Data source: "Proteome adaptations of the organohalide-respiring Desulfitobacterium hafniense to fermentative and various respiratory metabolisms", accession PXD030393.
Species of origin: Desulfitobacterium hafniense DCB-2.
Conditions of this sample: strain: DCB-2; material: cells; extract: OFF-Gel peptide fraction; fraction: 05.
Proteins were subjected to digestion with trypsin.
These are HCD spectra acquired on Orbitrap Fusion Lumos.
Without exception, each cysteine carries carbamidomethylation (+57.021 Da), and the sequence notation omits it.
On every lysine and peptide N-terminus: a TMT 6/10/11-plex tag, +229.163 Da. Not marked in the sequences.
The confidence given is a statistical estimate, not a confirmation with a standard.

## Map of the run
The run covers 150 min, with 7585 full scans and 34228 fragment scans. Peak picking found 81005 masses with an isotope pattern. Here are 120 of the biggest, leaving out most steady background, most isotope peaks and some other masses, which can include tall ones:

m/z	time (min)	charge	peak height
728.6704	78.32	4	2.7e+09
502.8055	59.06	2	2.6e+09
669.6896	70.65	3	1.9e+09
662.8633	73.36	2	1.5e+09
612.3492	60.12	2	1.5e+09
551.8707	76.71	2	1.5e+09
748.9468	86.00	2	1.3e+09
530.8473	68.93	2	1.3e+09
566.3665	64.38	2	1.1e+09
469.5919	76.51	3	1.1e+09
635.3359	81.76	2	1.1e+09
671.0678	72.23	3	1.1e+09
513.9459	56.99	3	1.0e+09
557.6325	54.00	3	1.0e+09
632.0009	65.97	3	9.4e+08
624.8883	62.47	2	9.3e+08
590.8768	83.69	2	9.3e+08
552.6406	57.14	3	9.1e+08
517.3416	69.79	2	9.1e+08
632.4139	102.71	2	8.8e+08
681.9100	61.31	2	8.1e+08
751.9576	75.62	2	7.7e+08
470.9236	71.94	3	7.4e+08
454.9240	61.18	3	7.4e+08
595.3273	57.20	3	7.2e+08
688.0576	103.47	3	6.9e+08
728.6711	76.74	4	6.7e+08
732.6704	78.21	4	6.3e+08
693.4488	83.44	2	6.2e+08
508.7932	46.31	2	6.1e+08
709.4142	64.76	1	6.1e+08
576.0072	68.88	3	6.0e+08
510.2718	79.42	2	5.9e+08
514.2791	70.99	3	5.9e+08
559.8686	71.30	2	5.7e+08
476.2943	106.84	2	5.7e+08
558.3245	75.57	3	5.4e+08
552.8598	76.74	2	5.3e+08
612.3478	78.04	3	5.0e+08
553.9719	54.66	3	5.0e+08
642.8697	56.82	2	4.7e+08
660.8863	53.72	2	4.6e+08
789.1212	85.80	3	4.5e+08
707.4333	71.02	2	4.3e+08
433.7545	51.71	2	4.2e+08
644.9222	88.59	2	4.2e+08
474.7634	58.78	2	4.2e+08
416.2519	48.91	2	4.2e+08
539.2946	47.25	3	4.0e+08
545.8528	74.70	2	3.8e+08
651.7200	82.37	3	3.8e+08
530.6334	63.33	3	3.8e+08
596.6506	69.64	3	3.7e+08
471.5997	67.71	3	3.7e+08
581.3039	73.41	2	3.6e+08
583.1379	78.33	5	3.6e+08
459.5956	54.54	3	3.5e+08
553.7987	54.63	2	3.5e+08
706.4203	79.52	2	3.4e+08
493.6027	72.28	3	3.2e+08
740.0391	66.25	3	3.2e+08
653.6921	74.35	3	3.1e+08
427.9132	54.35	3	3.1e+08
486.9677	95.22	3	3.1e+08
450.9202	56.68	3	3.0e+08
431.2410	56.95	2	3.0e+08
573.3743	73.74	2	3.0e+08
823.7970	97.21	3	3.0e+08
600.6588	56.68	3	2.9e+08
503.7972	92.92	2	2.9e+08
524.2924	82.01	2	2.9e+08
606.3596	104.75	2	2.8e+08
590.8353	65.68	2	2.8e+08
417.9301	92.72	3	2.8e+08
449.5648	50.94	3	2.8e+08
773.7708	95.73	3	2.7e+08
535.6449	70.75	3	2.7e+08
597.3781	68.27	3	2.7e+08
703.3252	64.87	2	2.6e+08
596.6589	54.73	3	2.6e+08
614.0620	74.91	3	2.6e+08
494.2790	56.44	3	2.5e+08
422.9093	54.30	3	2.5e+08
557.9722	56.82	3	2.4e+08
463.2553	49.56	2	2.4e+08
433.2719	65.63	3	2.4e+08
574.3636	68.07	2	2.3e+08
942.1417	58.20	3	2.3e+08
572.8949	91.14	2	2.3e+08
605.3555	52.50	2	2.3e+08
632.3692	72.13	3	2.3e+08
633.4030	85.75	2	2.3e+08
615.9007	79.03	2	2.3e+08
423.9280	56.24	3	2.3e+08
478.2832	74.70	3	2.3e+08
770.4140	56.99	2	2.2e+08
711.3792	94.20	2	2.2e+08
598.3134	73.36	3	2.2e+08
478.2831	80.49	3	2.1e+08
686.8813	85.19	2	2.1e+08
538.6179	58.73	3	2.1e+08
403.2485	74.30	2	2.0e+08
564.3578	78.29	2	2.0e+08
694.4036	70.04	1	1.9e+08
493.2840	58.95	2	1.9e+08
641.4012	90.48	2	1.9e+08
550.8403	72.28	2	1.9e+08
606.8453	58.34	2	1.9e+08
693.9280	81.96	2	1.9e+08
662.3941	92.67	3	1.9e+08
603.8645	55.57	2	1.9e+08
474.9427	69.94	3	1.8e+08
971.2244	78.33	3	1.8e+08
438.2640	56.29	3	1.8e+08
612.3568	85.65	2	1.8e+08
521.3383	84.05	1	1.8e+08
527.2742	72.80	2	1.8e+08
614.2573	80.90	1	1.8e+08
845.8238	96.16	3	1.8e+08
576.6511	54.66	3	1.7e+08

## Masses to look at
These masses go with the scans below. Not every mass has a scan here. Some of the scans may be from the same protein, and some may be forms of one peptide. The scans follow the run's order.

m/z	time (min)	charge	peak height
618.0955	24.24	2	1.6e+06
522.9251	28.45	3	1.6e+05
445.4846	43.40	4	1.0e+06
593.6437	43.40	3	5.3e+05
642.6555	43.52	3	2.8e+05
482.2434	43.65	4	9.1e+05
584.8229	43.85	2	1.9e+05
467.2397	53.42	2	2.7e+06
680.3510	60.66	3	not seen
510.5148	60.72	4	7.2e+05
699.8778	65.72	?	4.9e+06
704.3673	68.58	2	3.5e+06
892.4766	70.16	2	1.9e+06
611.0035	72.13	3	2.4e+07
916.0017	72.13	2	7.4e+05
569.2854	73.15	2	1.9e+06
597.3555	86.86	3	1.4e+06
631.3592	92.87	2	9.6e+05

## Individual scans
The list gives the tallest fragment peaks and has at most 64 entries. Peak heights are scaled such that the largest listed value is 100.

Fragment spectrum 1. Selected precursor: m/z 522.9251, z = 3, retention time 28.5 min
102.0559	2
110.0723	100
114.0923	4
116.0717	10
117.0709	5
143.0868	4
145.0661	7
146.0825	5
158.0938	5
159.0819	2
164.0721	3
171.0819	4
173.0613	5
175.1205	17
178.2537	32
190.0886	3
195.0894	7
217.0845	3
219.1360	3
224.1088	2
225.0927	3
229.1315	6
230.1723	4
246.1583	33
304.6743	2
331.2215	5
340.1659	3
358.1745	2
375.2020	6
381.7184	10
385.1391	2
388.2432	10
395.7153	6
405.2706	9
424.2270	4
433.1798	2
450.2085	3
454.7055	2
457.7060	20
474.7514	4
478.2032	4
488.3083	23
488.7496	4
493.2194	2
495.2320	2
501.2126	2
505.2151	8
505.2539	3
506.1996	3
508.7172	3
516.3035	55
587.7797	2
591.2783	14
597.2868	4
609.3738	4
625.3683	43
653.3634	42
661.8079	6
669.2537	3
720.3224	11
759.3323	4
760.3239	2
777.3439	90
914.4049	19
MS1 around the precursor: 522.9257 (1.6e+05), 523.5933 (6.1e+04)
Fragment annotation:
| m/z | ion |
|---|---|
| 175.1205 | y1 |
| 246.1583 | y2 |
| 375.2020 | y3 |
| 591.2783 | y5 |
| 720.3224 | y6 |
| 777.3439 | y7 |
| 914.4049 | y8 |
| 457.7060 | y8^2 |
| 331.2215 | b1 |
| 388.2432 | b2 |
| 516.3035 | b3 |
| 653.3634 | b4 |
| 395.7153 | b5^2 |
| 424.2270 | b6^2 |
| 488.7496 | b7^2 |
| 158.0938 | y1-NH3 |
| 229.1315 | y2-NH3 |
| 358.1745 | y3-NH3 |
| 759.3323 | y7-H2O |
| 760.3239 | y7-NH3 |
| 587.7797 | b9-H2O^2 |
| 488.3083 | a3 |
| 625.3683 | a4 |
| 195.0894 | internal-HG |
| 217.0845 | internal-ES |
| 102.0559 | imm(E) |
| 110.0723 | imm(H) |
| 230.1723 | cleaved tag |
Top hit: TGQHHGESEEAR [99%]
Source protein: Anaerobic ribonucleoside-triphosphate reductase (Dhaf_0351, B8G1P5)

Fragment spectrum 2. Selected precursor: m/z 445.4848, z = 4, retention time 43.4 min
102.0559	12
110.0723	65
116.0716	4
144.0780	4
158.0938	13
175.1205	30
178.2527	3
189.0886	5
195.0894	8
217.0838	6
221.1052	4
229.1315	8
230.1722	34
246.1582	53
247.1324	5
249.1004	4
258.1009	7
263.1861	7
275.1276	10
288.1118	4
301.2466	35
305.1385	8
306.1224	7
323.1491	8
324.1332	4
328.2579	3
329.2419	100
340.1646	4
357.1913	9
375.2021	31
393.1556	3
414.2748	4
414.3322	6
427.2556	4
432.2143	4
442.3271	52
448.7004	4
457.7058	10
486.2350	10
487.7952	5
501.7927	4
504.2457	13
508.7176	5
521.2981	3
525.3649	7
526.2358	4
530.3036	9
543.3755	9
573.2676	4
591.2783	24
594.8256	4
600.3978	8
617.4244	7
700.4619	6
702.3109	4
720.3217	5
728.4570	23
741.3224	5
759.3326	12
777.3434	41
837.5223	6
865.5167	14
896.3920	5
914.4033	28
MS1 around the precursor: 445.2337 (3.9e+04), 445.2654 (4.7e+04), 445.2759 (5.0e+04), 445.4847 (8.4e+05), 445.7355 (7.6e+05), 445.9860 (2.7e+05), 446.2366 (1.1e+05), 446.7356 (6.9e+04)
Relative to scan 1, the neutral mass is about 212.16 Da heavier. The peaks in common include that scan's y1, y2, y3, y5, y6, y7, y8 and y8^2. Moved by the same mass, divided by the ion's charge: scan 1's b1 to 543.3755 (b3 here), b2 to 600.3978 (b4 here), b3 to 728.4570 (b5 here), b4 to 865.5167 (b6 here), b5^2 to 501.7927 (b7^2 here).
Fragment annotation:
| m/z | ion |
|---|---|
| 175.1205 | y1 |
| 246.1582 | y2 |
| 375.2021 | y3 |
| 504.2457 | y4 |
| 591.2783 | y5 |
| 720.3217 | y6 |
| 777.3434 | y7 |
| 914.4033 | y8 |
| 457.7058 | y8^2 |
| 526.2358 | y9^2 |
| 329.2419 | b1 |
| 442.3271 | b2 |
| 543.3755 | b3 |
| 600.3978 | b4 |
| 728.4570 | b5 |
| 865.5167 | b6 |
| 501.7927 | b7^2 |
| 530.3036 | b8^2 |
| 594.8256 | b9^2 |
| 158.0938 | y1-NH3 |
| 229.1315 | y2-NH3 |
| 357.1913 | y3-H2O |
| 486.2350 | y4-H2O |
| 573.2676 | y5-H2O |
| 702.3109 | y6-H2O |
| 759.3326 | y7-H2O |
| 896.3920 | y8-H2O |
| 448.7004 | y8-H2O^2 |
| 525.3649 | b3-H2O |
| 521.2981 | b8-H2O^2 |
| 301.2466 | a1 |
| 414.3322 | a2 |
| 700.4619 | a5 |
| 837.5223 | a6 |
| 189.0886 | internal-ES-CO |
| 195.0894 | internal-HG |
| 217.0838 | internal-ES |
| 247.1324 | internal-HH-CO |
| 275.1276 | internal-HH |
| 306.1224 | internal-HGE-H2O |
| 323.1491 | internal-GQH |
| 324.1332 | internal-HGE |
| 102.0559 | imm(E) |
| 110.0723 | imm(H) |
| 230.1722 | cleaved tag |
Top hit: VLTGQHHGESEEAR [99%]
Source protein: Anaerobic ribonucleoside-triphosphate reductase (Dhaf_0351, B8G1P5)

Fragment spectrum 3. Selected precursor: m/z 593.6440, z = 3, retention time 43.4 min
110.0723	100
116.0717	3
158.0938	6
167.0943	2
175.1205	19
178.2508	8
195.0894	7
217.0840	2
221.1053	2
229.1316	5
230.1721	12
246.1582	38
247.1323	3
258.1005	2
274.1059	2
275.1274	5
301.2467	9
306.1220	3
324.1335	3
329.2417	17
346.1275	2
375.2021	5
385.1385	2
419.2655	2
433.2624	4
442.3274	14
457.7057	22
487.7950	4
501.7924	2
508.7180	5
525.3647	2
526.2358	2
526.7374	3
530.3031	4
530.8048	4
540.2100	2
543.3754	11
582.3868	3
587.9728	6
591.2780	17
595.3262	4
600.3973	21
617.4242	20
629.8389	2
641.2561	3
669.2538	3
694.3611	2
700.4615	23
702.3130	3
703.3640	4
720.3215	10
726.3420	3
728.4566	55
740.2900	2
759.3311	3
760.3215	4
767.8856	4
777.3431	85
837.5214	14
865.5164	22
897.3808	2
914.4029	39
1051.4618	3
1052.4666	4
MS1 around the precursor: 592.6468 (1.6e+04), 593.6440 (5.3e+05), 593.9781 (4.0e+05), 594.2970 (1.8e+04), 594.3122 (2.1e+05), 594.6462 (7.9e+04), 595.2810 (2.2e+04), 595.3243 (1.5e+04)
The same neutral mass as scan 2, in a different charge state and at about the same time. Shared peaks include scan 2's y2, y3, y5, y6, y7, y8, y8^2 and y9^2.
Fragment annotation:
| m/z | ion |
|---|---|
| 175.1205 | y1 |
| 246.1582 | y2 |
| 375.2021 | y3 |
| 591.2780 | y5 |
| 720.3215 | y6 |
| 777.3431 | y7 |
| 914.4029 | y8 |
| 457.7057 | y8^2 |
| 1051.4618 | y9 |
| 526.2358 | y9^2 |
| 329.2417 | b1 |
| 442.3274 | b2 |
| 543.3754 | b3 |
| 600.3973 | b4 |
| 728.4566 | b5 |
| 865.5164 | b6 |
| 433.2624 | b6^2 |
| 501.7924 | b7^2 |
| 530.3031 | b8^2 |
| 158.0938 | y1-NH3 |
| 229.1316 | y2-NH3 |
| 702.3130 | y6-H2O |
| 759.3311 | y7-H2O |
| 760.3215 | y7-NH3 |
| 897.3808 | y8-NH3 |
| 525.3647 | b3-H2O |
| 582.3868 | b4-H2O |
| 301.2467 | a1 |
| 700.4615 | a5 |
| 837.5214 | a6 |
| 587.9728 | precursor-NH3^3 |
| 167.0943 | internal-HG-CO |
| 195.0894 | internal-HG |
| 217.0840 | internal-ES |
| 247.1323 | internal-HH-CO |
| 274.1059 | internal-GES |
| 275.1274 | internal-HH |
| 306.1220 | internal-HGE-H2O |
| 324.1335 | internal-HGE |
| 346.1275 | internal-ESE |
| 110.0723 | imm(H) |
| 230.1721 | cleaved tag |
| 526.7374 | y9^2+i |
| 530.8048 | b8^2+i |
| 1052.4666 | y9+i |
Top hit: VLTGQHHGESEEAR [99%]
Source protein: Anaerobic ribonucleoside-triphosphate reductase (Dhaf_0351, B8G1P5)

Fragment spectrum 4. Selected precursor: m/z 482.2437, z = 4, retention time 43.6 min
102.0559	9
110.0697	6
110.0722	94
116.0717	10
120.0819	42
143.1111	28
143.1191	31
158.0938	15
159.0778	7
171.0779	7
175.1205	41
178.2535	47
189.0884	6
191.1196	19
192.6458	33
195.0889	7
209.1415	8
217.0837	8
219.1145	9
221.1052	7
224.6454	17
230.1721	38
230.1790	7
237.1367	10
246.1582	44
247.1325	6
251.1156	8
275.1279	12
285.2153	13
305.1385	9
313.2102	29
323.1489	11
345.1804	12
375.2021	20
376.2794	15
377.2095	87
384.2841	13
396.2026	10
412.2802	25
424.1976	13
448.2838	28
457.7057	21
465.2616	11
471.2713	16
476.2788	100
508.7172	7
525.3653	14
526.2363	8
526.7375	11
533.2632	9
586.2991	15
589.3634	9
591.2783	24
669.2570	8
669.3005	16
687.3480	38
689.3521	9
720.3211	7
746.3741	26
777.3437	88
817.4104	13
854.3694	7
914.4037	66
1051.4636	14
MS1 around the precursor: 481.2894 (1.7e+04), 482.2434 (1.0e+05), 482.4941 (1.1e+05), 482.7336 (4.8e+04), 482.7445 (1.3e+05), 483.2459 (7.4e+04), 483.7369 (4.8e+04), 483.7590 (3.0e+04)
Compared with scan 3, the neutral mass is about 147.04 Da heavier. Shared peaks include scan 3's y3, y5, y6, y7, y8, y8^2, y9 and y9^2. Shifted by that mass: that scan's b1 to 476.2788 (b2 here), b2 to 589.3634 (b3 here).
Fragment annotation:
| m/z | ion |
|---|---|
| 175.1205 | y1 |
| 246.1582 | y2 |
| 375.2021 | y3 |
| 591.2783 | y5 |
| 720.3211 | y6 |
| 777.3437 | y7 |
| 914.4037 | y8 |
| 457.7057 | y8^2 |
| 1051.4636 | y9 |
| 526.2363 | y9^2 |
| 669.3005 | y12^2 |
| 377.2095 | b1 |
| 476.2788 | b2 |
| 589.3634 | b3 |
| 158.0938 | y1-NH3 |
| 412.2802 | b2-CH4SO |
| 525.3653 | b3-CH4SO |
| 448.2838 | a2 |
| 159.0778 | internal-TG |
| 189.0884 | internal-ES-CO |
| 195.0889 | internal-HG |
| 217.0837 | internal-ES |
| 247.1325 | internal-HH-CO |
| 275.1279 | internal-HH |
| 323.1489 | internal-GQH |
| 424.1976 | internal-TGQH |
| 102.0559 | imm(E) |
| 110.0722 | imm(H) |
| 230.1721 | cleaved tag |
Top hit: M(+15.99)VLTGQHHGESEEAR [99%]
Source protein: Anaerobic ribonucleoside-triphosphate reductase (Dhaf_0351, B8G1P5)

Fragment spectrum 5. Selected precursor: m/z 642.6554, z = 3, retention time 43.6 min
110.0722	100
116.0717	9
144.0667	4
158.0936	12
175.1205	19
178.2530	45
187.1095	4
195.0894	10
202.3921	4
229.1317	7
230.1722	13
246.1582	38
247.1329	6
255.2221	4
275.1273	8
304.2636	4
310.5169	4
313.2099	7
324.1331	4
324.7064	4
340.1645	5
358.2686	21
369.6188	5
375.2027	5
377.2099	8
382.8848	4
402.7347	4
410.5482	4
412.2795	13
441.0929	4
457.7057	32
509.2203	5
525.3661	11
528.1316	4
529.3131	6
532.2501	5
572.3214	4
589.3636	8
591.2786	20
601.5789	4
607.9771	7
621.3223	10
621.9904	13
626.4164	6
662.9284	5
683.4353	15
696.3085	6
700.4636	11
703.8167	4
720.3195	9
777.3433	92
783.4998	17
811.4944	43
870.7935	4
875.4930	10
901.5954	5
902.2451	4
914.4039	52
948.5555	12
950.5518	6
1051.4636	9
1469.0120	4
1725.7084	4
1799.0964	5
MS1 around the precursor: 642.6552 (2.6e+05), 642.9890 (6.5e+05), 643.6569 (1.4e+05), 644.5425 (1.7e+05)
Same neutral mass as scan 4, in a different charge state and at about the same time. Recurring here: scan 4's y2, y3, y5, y6, y7, y8, y8^2 and y9.
Fragment annotation:
| m/z | ion |
|---|---|
| 175.1205 | y1 |
| 246.1582 | y2 |
| 375.2027 | y3 |
| 591.2786 | y5 |
| 720.3195 | y6 |
| 777.3433 | y7 |
| 914.4039 | y8 |
| 457.7057 | y8^2 |
| 1051.4636 | y9 |
| 377.2099 | b1 |
| 589.3636 | b3 |
| 875.4930 | b6 |
| 158.0936 | y1-NH3 |
| 229.1317 | y2-NH3 |
| 412.2795 | b2-CH4SO |
| 525.3661 | b3-CH4SO |
| 626.4164 | b4-CH4SO |
| 683.4353 | b5-CH4SO |
| 811.4944 | b6-CH4SO |
| 948.5555 | b7-CH4SO |
| 621.3223 | precursor-CH4SO^3 |
| 195.0894 | internal-HG |
| 247.1329 | internal-HH-CO |
| 275.1273 | internal-HH |
| 324.1331 | internal-HGE |
| 110.0722 | imm(H) |
| 230.1722 | cleaved tag |
Top hit: M(+15.99)VLTGQHHGESEEAR [99%]
Source protein: Anaerobic ribonucleoside-triphosphate reductase (Dhaf_0351, B8G1P5)

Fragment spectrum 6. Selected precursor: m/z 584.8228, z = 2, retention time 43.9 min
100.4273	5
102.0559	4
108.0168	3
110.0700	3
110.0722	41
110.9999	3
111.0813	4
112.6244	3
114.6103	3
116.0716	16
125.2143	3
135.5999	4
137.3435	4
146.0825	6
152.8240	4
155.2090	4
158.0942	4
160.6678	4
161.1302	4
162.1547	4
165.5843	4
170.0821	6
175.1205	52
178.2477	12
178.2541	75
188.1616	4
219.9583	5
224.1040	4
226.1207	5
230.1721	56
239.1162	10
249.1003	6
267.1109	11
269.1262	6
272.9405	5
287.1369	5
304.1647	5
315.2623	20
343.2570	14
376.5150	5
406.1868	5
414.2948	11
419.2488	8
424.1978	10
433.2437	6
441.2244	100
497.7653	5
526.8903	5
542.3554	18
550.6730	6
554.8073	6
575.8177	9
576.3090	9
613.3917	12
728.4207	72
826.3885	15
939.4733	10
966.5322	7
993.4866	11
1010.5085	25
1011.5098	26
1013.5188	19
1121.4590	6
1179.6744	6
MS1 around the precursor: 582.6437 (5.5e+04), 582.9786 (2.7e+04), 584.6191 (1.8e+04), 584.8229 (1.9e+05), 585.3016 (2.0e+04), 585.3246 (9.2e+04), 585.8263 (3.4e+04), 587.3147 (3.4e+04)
Fragment annotation:
| m/z | ion |
|---|---|
| 175.1205 | y1 |
| 304.1647 | y2 |
| 441.2244 | y3 |
| 826.3885 | y7 |
| 343.2570 | b1 |
| 414.2948 | b2 |
| 542.3554 | b3 |
| 613.3917 | b4 |
| 728.4207 | b5 |
| 433.2437 | b6^2 |
| 497.7653 | b7^2 |
| 158.0942 | y1-NH3 |
| 287.1369 | y2-NH3 |
| 424.1978 | y3-NH3 |
| 315.2623 | a1 |
| 575.8177 | precursor-H2O^2 |
| 576.3090 | precursor-NH3^2 |
| 239.1162 | internal-HE-CO |
| 249.1003 | internal-HE-H2O |
| 267.1109 | internal-HE |
| 102.0559 | imm(E) |
| 110.0722 | imm(H) |
| 230.1721 | cleaved tag |
Top hit: LAQADHER [99%]
Source protein: Carbamoyl phosphate synthase large chain (carB, B8G1G9)

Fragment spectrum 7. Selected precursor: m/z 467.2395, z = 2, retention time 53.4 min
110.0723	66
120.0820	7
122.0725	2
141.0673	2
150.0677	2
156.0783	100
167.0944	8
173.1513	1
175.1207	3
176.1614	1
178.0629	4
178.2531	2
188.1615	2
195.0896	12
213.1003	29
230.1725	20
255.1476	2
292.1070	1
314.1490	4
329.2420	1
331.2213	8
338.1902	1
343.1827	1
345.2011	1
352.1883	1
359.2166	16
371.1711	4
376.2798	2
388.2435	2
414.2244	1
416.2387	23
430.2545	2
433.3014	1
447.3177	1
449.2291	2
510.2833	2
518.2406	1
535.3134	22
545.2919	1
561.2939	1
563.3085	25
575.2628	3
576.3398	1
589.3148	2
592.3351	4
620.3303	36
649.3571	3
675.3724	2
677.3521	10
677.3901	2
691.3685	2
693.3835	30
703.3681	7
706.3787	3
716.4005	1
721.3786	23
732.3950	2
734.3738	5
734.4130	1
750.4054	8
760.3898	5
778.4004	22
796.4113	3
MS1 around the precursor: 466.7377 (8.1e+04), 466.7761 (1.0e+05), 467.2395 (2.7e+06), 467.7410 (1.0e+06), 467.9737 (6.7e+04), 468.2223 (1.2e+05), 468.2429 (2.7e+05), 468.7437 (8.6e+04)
Fragment annotation:
| m/z | ion |
|---|---|
| 156.0783 | y1 |
| 213.1003 | y2 |
| 314.1490 | y3 |
| 371.1711 | y4 |
| 518.2406 | y5 |
| 575.2628 | y6 |
| 359.2166 | b1 |
| 416.2387 | b2 |
| 563.3085 | b3 |
| 620.3303 | b4 |
| 721.3786 | b5 |
| 778.4004 | b6 |
| 195.0896 | y2-H2O |
| 545.2919 | b3-H2O |
| 703.3681 | b5-H2O |
| 760.3898 | b6-H2O |
| 331.2213 | a1 |
| 388.2435 | a2 |
| 535.3134 | a3 |
| 592.3351 | a4 |
| 693.3835 | a5 |
| 750.4054 | a6 |
| 110.0723 | imm(H) |
| 120.0820 | imm(F) |
| 230.1725 | cleaved tag |
Top hit: EGFGTGH [99%]
Source protein: Anaerobic ribonucleoside-triphosphate reductase (Dhaf_0351, B8G1P5)

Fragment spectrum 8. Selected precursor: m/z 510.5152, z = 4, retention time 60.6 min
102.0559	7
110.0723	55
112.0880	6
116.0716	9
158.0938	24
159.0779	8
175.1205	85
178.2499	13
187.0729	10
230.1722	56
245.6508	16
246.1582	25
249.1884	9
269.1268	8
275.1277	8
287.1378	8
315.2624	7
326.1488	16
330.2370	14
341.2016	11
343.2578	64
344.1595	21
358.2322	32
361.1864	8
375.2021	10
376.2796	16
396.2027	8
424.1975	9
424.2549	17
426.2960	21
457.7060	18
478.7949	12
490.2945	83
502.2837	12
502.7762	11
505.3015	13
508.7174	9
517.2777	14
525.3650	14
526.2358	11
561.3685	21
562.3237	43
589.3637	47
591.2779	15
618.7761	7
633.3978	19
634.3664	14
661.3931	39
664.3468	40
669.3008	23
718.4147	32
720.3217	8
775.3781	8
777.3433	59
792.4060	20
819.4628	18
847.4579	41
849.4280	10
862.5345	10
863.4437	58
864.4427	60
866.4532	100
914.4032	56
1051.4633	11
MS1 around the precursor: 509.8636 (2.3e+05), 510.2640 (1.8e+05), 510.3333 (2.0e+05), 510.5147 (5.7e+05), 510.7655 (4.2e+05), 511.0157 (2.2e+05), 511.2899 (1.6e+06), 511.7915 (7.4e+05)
Against scan 4, the neutral mass is about 113.09 Da heavier. The peaks in common include scan 4's y5, y6, y7, y8, y8^2, y9, y9^2 and y12^2. Moved by the same mass: that scan's b1 to 490.2945 (b2 here), b2 to 589.3637 (b3 here).
Fragment annotation:
| m/z | ion |
|---|---|
| 175.1205 | y1 |
| 246.1582 | y2 |
| 375.2021 | y3 |
| 591.2779 | y5 |
| 720.3217 | y6 |
| 777.3433 | y7 |
| 914.4032 | y8 |
| 457.7060 | y8^2 |
| 1051.4633 | y9 |
| 526.2358 | y9^2 |
| 618.7761 | y11^2 |
| 669.3008 | y12^2 |
| 775.3781 | y14^2 |
| 343.2578 | b1 |
| 490.2945 | b2 |
| 589.3637 | b3 |
| 158.0938 | y1-NH3 |
| 287.1378 | y5-H2O^2 |
| 426.2960 | b2-CH4SO |
| 525.3650 | b3-CH4SO |
| 315.2624 | a1 |
| 561.3685 | a3 |
| 159.0779 | internal-TG |
| 187.0729 | internal-GE |
| 275.1277 | internal-HH |
| 424.1975 | internal-TGQH |
| 102.0559 | imm(E) |
| 110.0723 | imm(H) |
| 112.0880 | imm(R-NH3) |
| 230.1722 | cleaved tag |
Top hit: LM(+15.99)VLTGQHHGESEEAR [99%]
Source protein: Anaerobic ribonucleoside-triphosphate reductase (Dhaf_0351, B8G1P5)

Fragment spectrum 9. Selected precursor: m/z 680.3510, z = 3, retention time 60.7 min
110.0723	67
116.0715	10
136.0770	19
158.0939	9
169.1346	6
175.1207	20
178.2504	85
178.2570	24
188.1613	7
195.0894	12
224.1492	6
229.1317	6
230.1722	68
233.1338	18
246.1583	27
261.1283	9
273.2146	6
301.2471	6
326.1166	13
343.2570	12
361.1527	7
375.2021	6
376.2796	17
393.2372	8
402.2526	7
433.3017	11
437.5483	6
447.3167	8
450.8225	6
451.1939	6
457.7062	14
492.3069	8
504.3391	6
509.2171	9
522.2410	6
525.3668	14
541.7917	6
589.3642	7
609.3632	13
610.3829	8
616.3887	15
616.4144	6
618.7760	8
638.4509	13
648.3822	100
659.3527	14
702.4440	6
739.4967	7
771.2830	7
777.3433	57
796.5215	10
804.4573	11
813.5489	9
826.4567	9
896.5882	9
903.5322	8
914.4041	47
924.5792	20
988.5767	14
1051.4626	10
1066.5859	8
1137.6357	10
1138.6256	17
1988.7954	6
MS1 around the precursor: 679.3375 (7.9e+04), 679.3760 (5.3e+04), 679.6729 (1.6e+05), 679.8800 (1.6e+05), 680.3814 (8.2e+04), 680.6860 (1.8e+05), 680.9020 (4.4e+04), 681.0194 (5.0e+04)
The same neutral mass as scan 8, in a different charge state and at about the same time. Recurring here: scan 8's y1, y2, y3, y7, y8, y8^2, y9 and y11^2.
Fragment annotation:
| m/z | ion |
|---|---|
| 175.1207 | y1 |
| 246.1583 | y2 |
| 375.2021 | y3 |
| 777.3433 | y7 |
| 914.4041 | y8 |
| 457.7062 | y8^2 |
| 1051.4626 | y9 |
| 618.7760 | y11^2 |
| 343.2570 | b1 |
| 589.3642 | b3 |
| 702.4440 | b4 |
| 988.5767 | b7 |
| 158.0939 | y1-NH3 |
| 229.1317 | y2-NH3 |
| 525.3668 | b3-CH4SO |
| 638.4509 | b4-CH4SO |
| 739.4967 | b5-CH4SO |
| 796.5215 | b6-CH4SO |
| 924.5792 | b7-CH4SO |
| 110.0723 | imm(H) |
| 230.1722 | cleaved tag |
Top hit: LM(+15.99)VLTGQHHGESEEAR [99%]
Source protein: Anaerobic ribonucleoside-triphosphate reductase (Dhaf_0351, B8G1P5)

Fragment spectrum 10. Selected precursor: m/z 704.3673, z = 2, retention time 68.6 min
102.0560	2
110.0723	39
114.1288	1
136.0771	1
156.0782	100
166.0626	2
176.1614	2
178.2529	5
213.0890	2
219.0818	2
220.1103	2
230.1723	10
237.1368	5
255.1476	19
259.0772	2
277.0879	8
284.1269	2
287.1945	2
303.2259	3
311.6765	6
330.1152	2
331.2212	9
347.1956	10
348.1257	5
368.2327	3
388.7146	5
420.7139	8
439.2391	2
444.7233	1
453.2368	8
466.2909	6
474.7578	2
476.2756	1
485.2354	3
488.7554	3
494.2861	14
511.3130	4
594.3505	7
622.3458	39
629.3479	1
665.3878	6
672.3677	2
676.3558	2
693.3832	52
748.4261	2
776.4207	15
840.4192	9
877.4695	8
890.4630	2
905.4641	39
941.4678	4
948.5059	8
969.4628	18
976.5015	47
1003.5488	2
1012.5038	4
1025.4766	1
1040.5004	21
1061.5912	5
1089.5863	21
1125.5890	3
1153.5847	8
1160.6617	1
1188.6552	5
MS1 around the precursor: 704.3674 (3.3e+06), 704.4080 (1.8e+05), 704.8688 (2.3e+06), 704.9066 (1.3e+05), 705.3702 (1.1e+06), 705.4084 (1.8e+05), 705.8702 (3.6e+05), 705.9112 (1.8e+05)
Fragment annotation:
| m/z | ion |
|---|---|
| 156.0782 | y1 |
| 255.1476 | y2 |
| 368.2327 | y3 |
| 331.2212 | b1 |
| 494.2861 | b2 |
| 622.3458 | b3 |
| 693.3832 | b4 |
| 840.4192 | b5 |
| 969.4628 | b6 |
| 1040.5004 | b7 |
| 1153.5847 | b8 |
| 237.1368 | y2-H2O |
| 476.2756 | b2-H2O |
| 676.3558 | b4-NH3 |
| 776.4207 | b5-CH4SO |
| 905.4641 | b6-CH4SO |
| 976.5015 | b7-CH4SO |
| 1089.5863 | b8-CH4SO |
| 1188.6552 | b9-CH4SO |
| 303.2259 | a1 |
| 466.2909 | a2 |
| 594.3505 | a3 |
| 665.3878 | a4 |
| 941.4678 | a6 |
| 1012.5038 | a7 |
| 1125.5890 | a8 |
| 672.3677 | precursor-CH4SO^2 |
| 219.0818 | internal-AM(+15.99) |
| 259.0772 | internal-M(+15.99)E-H2O |
| 277.0879 | internal-M(+15.99)E |
| 330.1152 | internal-AM(+15.99)E-H2O |
| 348.1257 | internal-AM(+15.99)E |
| 102.0560 | imm(E) |
| 110.0723 | imm(H) |
| 136.0771 | imm(Y) |
| 230.1723 | cleaved tag |
Top hit: TYQAM(+15.99)EALVH [99%]
Source protein: Anaerobic ribonucleoside-triphosphate reductase (Dhaf_0351, B8G1P5)

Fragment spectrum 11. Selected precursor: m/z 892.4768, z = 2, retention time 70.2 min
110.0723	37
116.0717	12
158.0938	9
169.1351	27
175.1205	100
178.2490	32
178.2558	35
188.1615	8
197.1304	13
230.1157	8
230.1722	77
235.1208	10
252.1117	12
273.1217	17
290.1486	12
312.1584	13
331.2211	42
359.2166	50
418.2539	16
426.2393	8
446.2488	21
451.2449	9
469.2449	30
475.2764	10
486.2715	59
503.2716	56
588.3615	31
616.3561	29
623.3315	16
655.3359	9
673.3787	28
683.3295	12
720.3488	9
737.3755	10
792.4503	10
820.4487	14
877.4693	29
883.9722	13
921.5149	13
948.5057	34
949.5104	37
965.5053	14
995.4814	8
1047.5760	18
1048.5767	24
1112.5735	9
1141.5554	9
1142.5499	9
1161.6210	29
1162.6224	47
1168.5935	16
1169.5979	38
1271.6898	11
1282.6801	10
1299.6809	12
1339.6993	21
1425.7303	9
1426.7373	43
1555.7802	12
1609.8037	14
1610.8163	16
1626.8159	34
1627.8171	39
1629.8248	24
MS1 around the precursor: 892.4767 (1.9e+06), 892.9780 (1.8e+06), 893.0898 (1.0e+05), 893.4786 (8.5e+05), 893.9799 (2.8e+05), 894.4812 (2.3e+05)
Fragment annotation:
| m/z | ion |
|---|---|
| 175.1205 | y1 |
| 290.1486 | y2 |
| 486.2715 | y4 |
| 623.3315 | y5 |
| 737.3755 | y6 |
| 1168.5935 | y11 |
| 1425.7303 | y14 |
| 359.2166 | b1 |
| 446.2488 | b2 |
| 503.2716 | b3 |
| 616.3561 | b4 |
| 673.3787 | b5 |
| 820.4487 | b6 |
| 877.4693 | b7 |
| 948.5057 | b8 |
| 1047.5760 | b9 |
| 1161.6210 | b10 |
| 158.0938 | y1-NH3 |
| 273.1217 | y2-NH3 |
| 469.2449 | y4-NH3 |
| 720.3488 | y6-NH3 |
| 331.2211 | a1 |
| 418.2539 | a2 |
| 475.2764 | a3 |
| 588.3615 | a4 |
| 792.4503 | a6 |
| 169.1351 | internal-PV-CO |
| 197.1304 | internal-PV |
| 235.1208 | internal-HP |
| 252.1117 | internal-NH |
| 312.1584 | internal-PVD |
| 110.0723 | imm(H) |
| 230.1722 | cleaved tag |
| 949.5104 | b8+i |
Top hit: ESGIGFGAVNHPVDR [99%]
Source protein: Anaerobic ribonucleoside-triphosphate reductase (Dhaf_0351, B8G1P5)

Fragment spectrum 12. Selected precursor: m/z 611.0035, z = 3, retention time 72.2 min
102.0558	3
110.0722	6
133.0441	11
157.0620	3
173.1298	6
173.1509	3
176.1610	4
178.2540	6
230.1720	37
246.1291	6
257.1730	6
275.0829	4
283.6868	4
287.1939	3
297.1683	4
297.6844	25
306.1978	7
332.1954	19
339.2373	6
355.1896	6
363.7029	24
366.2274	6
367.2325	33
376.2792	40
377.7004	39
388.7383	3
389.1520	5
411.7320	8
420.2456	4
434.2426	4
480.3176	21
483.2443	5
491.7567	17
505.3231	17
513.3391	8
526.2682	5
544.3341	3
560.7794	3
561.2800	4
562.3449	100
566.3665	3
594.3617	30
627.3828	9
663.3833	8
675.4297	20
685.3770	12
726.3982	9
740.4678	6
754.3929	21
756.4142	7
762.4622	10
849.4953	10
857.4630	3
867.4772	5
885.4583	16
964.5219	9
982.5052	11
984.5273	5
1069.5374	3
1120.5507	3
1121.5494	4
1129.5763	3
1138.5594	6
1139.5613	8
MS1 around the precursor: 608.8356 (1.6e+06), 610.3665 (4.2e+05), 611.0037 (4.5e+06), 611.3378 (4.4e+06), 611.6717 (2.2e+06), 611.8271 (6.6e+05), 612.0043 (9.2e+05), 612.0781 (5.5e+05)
Fragment annotation:
| m/z | ion |
|---|---|
| 376.2792 | y1 |
| 505.3231 | y2 |
| 562.3449 | y3 |
| 675.4297 | y4 |
| 762.4622 | y5 |
| 849.4953 | y6 |
| 964.5219 | y7 |
| 367.2325 | b1 |
| 480.3176 | b2 |
| 594.3617 | b3 |
| 297.6844 | b3^2 |
| 754.3929 | b4 |
| 377.7004 | b4^2 |
| 867.4772 | b5 |
| 434.2426 | b5^2 |
| 982.5052 | b6 |
| 491.7567 | b6^2 |
| 1069.5374 | b7 |
| 544.3341 | y3-H2O |
| 483.2443 | b6-NH3^2 |
| 526.2682 | b7-H2O^2 |
| 1138.5594 | b8-H2O |
| 339.2373 | a1 |
| 566.3665 | a3 |
| 726.3982 | a4 |
| 275.0829 | internal-NC |
| 389.1520 | internal-CLD |
| 102.0558 | imm(E) |
| 110.0722 | imm(H) |
| 133.0441 | imm(C(cam)) |
| 230.1720 | cleaved tag |
| 1139.5613 | b8-H2O+i |
Top hit: HLNCLDSSIGEK [99%]
Source protein: Anaerobic ribonucleoside-triphosphate reductase (Dhaf_0351, B8G1P5)

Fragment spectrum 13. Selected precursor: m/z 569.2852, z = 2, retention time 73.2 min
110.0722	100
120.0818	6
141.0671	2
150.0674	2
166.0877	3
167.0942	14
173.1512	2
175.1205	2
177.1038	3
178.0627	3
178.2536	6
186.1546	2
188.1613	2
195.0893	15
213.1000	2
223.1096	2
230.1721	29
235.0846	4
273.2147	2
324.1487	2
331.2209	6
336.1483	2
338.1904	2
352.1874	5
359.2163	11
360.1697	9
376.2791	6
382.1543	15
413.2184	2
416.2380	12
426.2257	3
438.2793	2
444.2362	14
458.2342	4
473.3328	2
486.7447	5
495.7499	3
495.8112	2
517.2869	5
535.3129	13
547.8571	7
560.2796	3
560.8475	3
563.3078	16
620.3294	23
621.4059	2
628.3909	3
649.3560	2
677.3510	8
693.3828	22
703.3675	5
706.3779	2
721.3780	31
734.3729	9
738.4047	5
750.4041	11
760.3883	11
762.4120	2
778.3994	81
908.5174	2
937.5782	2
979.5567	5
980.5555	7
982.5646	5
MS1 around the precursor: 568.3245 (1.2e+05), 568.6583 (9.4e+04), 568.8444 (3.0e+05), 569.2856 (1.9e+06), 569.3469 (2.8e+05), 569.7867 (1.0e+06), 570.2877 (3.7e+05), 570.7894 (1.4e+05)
Compared with scan 7, this peptide measures about 204.09 Da heavier. The peaks in common include scan 7's b1, b2, b3, b4, b5 and b6. Shifted by that mass: scan 7's y1 to 360.1697 (y3 here).
Fragment annotation:
| m/z | ion |
|---|---|
| 166.0877 | y1 |
| 223.1096 | y2 |
| 360.1697 | y3 |
| 359.2163 | b1 |
| 416.2380 | b2 |
| 563.3078 | b3 |
| 620.3294 | b4 |
| 721.3780 | b5 |
| 778.3994 | b6 |
| 458.2342 | b7^2 |
| 486.7447 | b8^2 |
| 703.3675 | b5-H2O |
| 760.3883 | b6-H2O |
| 331.2209 | a1 |
| 535.3129 | a3 |
| 693.3828 | a5 |
| 750.4041 | a6 |
| 560.2796 | precursor-H2O^2 |
| 167.0942 | internal-GH-CO |
| 195.0893 | internal-GH |
| 110.0722 | imm(H) |
| 120.0818 | imm(F) |
| 230.1721 | cleaved tag |
Top hit: EGFGTGHGF [99%]
Source protein: Anaerobic ribonucleoside-triphosphate reductase (Dhaf_0351, B8G1P5)

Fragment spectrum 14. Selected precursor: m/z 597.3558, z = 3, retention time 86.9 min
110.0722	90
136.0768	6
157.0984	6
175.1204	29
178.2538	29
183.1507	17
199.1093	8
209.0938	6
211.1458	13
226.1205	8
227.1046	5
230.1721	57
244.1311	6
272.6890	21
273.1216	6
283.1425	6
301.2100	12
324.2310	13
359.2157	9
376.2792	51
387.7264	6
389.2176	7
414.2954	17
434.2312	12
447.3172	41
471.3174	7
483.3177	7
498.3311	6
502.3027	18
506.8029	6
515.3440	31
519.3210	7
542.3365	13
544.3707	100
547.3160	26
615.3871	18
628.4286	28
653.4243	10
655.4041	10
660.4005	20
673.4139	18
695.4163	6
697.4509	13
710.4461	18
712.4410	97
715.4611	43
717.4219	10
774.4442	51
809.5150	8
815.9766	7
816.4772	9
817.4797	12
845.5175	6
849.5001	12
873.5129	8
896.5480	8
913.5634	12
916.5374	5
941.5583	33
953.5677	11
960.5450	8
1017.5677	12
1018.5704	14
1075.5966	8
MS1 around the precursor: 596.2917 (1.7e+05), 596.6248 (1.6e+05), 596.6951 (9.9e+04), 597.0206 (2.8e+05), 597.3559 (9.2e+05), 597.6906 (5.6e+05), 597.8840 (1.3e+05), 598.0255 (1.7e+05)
Fragment annotation:
| m/z | ion |
|---|---|
| 175.1204 | y1 |
| 389.2176 | y3 |
| 502.3027 | y4 |
| 615.3871 | y5 |
| 712.4410 | y6 |
| 849.5001 | y7 |
| 1075.5966 | y9 |
| 301.2100 | b1 |
| 414.2954 | b2 |
| 515.3440 | b3 |
| 628.4286 | b4 |
| 715.4611 | b5 |
| 941.5583 | b7 |
| 273.1216 | y2-NH3 |
| 695.4163 | y6-NH3 |
| 697.4509 | b5-H2O |
| 913.5634 | a7 |
| 324.2310 | internal-PIL |
| 110.0722 | imm(H) |
| 230.1721 | cleaved tag |
Top hit: AITLSPEHPILVDR [99%]
Source protein: Carbamoyl phosphate synthase large chain (carB, B8G1G9)

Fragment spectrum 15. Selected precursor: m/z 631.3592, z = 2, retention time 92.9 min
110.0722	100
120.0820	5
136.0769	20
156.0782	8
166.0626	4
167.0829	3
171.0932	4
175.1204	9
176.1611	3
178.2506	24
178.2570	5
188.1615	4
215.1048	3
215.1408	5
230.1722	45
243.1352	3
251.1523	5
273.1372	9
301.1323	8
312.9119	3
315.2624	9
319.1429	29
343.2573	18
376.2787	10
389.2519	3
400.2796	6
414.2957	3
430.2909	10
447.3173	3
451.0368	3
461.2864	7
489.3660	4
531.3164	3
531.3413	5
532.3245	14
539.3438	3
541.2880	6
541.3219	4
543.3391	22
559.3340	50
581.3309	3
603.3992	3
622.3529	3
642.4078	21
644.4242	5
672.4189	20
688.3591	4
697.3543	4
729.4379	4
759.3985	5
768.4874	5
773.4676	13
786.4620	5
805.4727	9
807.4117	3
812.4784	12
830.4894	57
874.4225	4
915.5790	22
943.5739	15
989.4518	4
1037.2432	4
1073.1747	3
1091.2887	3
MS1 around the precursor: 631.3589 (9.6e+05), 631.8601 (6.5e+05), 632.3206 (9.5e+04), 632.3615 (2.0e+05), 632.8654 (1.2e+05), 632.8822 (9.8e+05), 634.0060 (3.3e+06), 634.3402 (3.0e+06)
Fragment annotation:
| m/z | ion |
|---|---|
| 319.1429 | y2 |
| 343.2573 | b1 |
| 430.2909 | b2 |
| 559.3340 | b3 |
| 672.4189 | b4 |
| 773.4676 | b5 |
| 830.4894 | b6 |
| 943.5739 | b7 |
| 301.1323 | y2-H2O |
| 541.3219 | b3-H2O |
| 812.4784 | b6-H2O |
| 315.2624 | a1 |
| 531.3413 | a3 |
| 644.4242 | a4 |
| 915.5790 | a7 |
| 622.3529 | precursor-H2O^2 |
| 215.1408 | internal-IT |
| 243.1352 | internal-EI |
| 251.1523 | internal-LH |
| 110.0722 | imm(H) |
| 136.0769 | imm(Y) |
| 230.1722 | cleaved tag |
Top hit: ISEITGLHY [99%]
Source protein: Transcriptional regulator, Crp/Fnr family (Dhaf_0687, B8FVW5)

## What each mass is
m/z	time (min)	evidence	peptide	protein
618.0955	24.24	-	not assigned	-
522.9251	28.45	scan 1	TGQHHGESEEAR	Anaerobic ribonucleoside-triphosphate reductase (B8G1P5)
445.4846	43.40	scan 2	VLTGQHHGESEEAR	Anaerobic ribonucleoside-triphosphate reductase (B8G1P5)
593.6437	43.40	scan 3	VLTGQHHGESEEAR	Anaerobic ribonucleoside-triphosphate reductase (B8G1P5)
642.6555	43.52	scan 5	M(+15.99)VLTGQHHGESEEAR	Anaerobic ribonucleoside-triphosphate reductase (B8G1P5)
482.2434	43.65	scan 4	M(+15.99)VLTGQHHGESEEAR	Anaerobic ribonucleoside-triphosphate reductase (B8G1P5)
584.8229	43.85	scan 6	LAQADHER	carB
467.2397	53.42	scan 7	EGFGTGH	Anaerobic ribonucleoside-triphosphate reductase (B8G1P5)
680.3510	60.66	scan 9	LM(+15.99)VLTGQHHGESEEAR	Anaerobic ribonucleoside-triphosphate reductase (B8G1P5)
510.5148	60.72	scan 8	LM(+15.99)VLTGQHHGESEEAR	Anaerobic ribonucleoside-triphosphate reductase (B8G1P5)
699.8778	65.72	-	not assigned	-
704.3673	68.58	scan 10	TYQAM(+15.99)EALVH	Anaerobic ribonucleoside-triphosphate reductase (B8G1P5)
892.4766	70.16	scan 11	ESGIGFGAVNHPVDR	Anaerobic ribonucleoside-triphosphate reductase (B8G1P5)
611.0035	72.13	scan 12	HLNCLDSSIGEK	Anaerobic ribonucleoside-triphosphate reductase (B8G1P5)
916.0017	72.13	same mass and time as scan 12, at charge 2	HLNCLDSSIGEK	Anaerobic ribonucleoside-triphosphate reductase (B8G1P5)
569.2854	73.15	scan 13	EGFGTGHGF	Anaerobic ribonucleoside-triphosphate reductase (B8G1P5)
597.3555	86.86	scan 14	AITLSPEHPILVDR	carB
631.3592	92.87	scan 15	ISEITGLHY	Transcriptional regulator, Crp/Fnr family (B8FVW5)

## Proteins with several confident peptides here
- Scans 1, 2, 3, 4, 5, 7, 8, 9, 10, 11, 12 and 13: 9 peptides of Anaerobic ribonucleoside-triphosphate reductase (Dhaf_0351, B8G1P5). These scans cover residues 189-197, 334-343, 572-587, 704-718 and 775-786 of its 789 residues.
- Scans 6 and 14: 2 peptides of Carbamoyl phosphate synthase large chain (carB, B8G1G9). These scans cover residues 424-431 and 733-746 of its 1079 residues.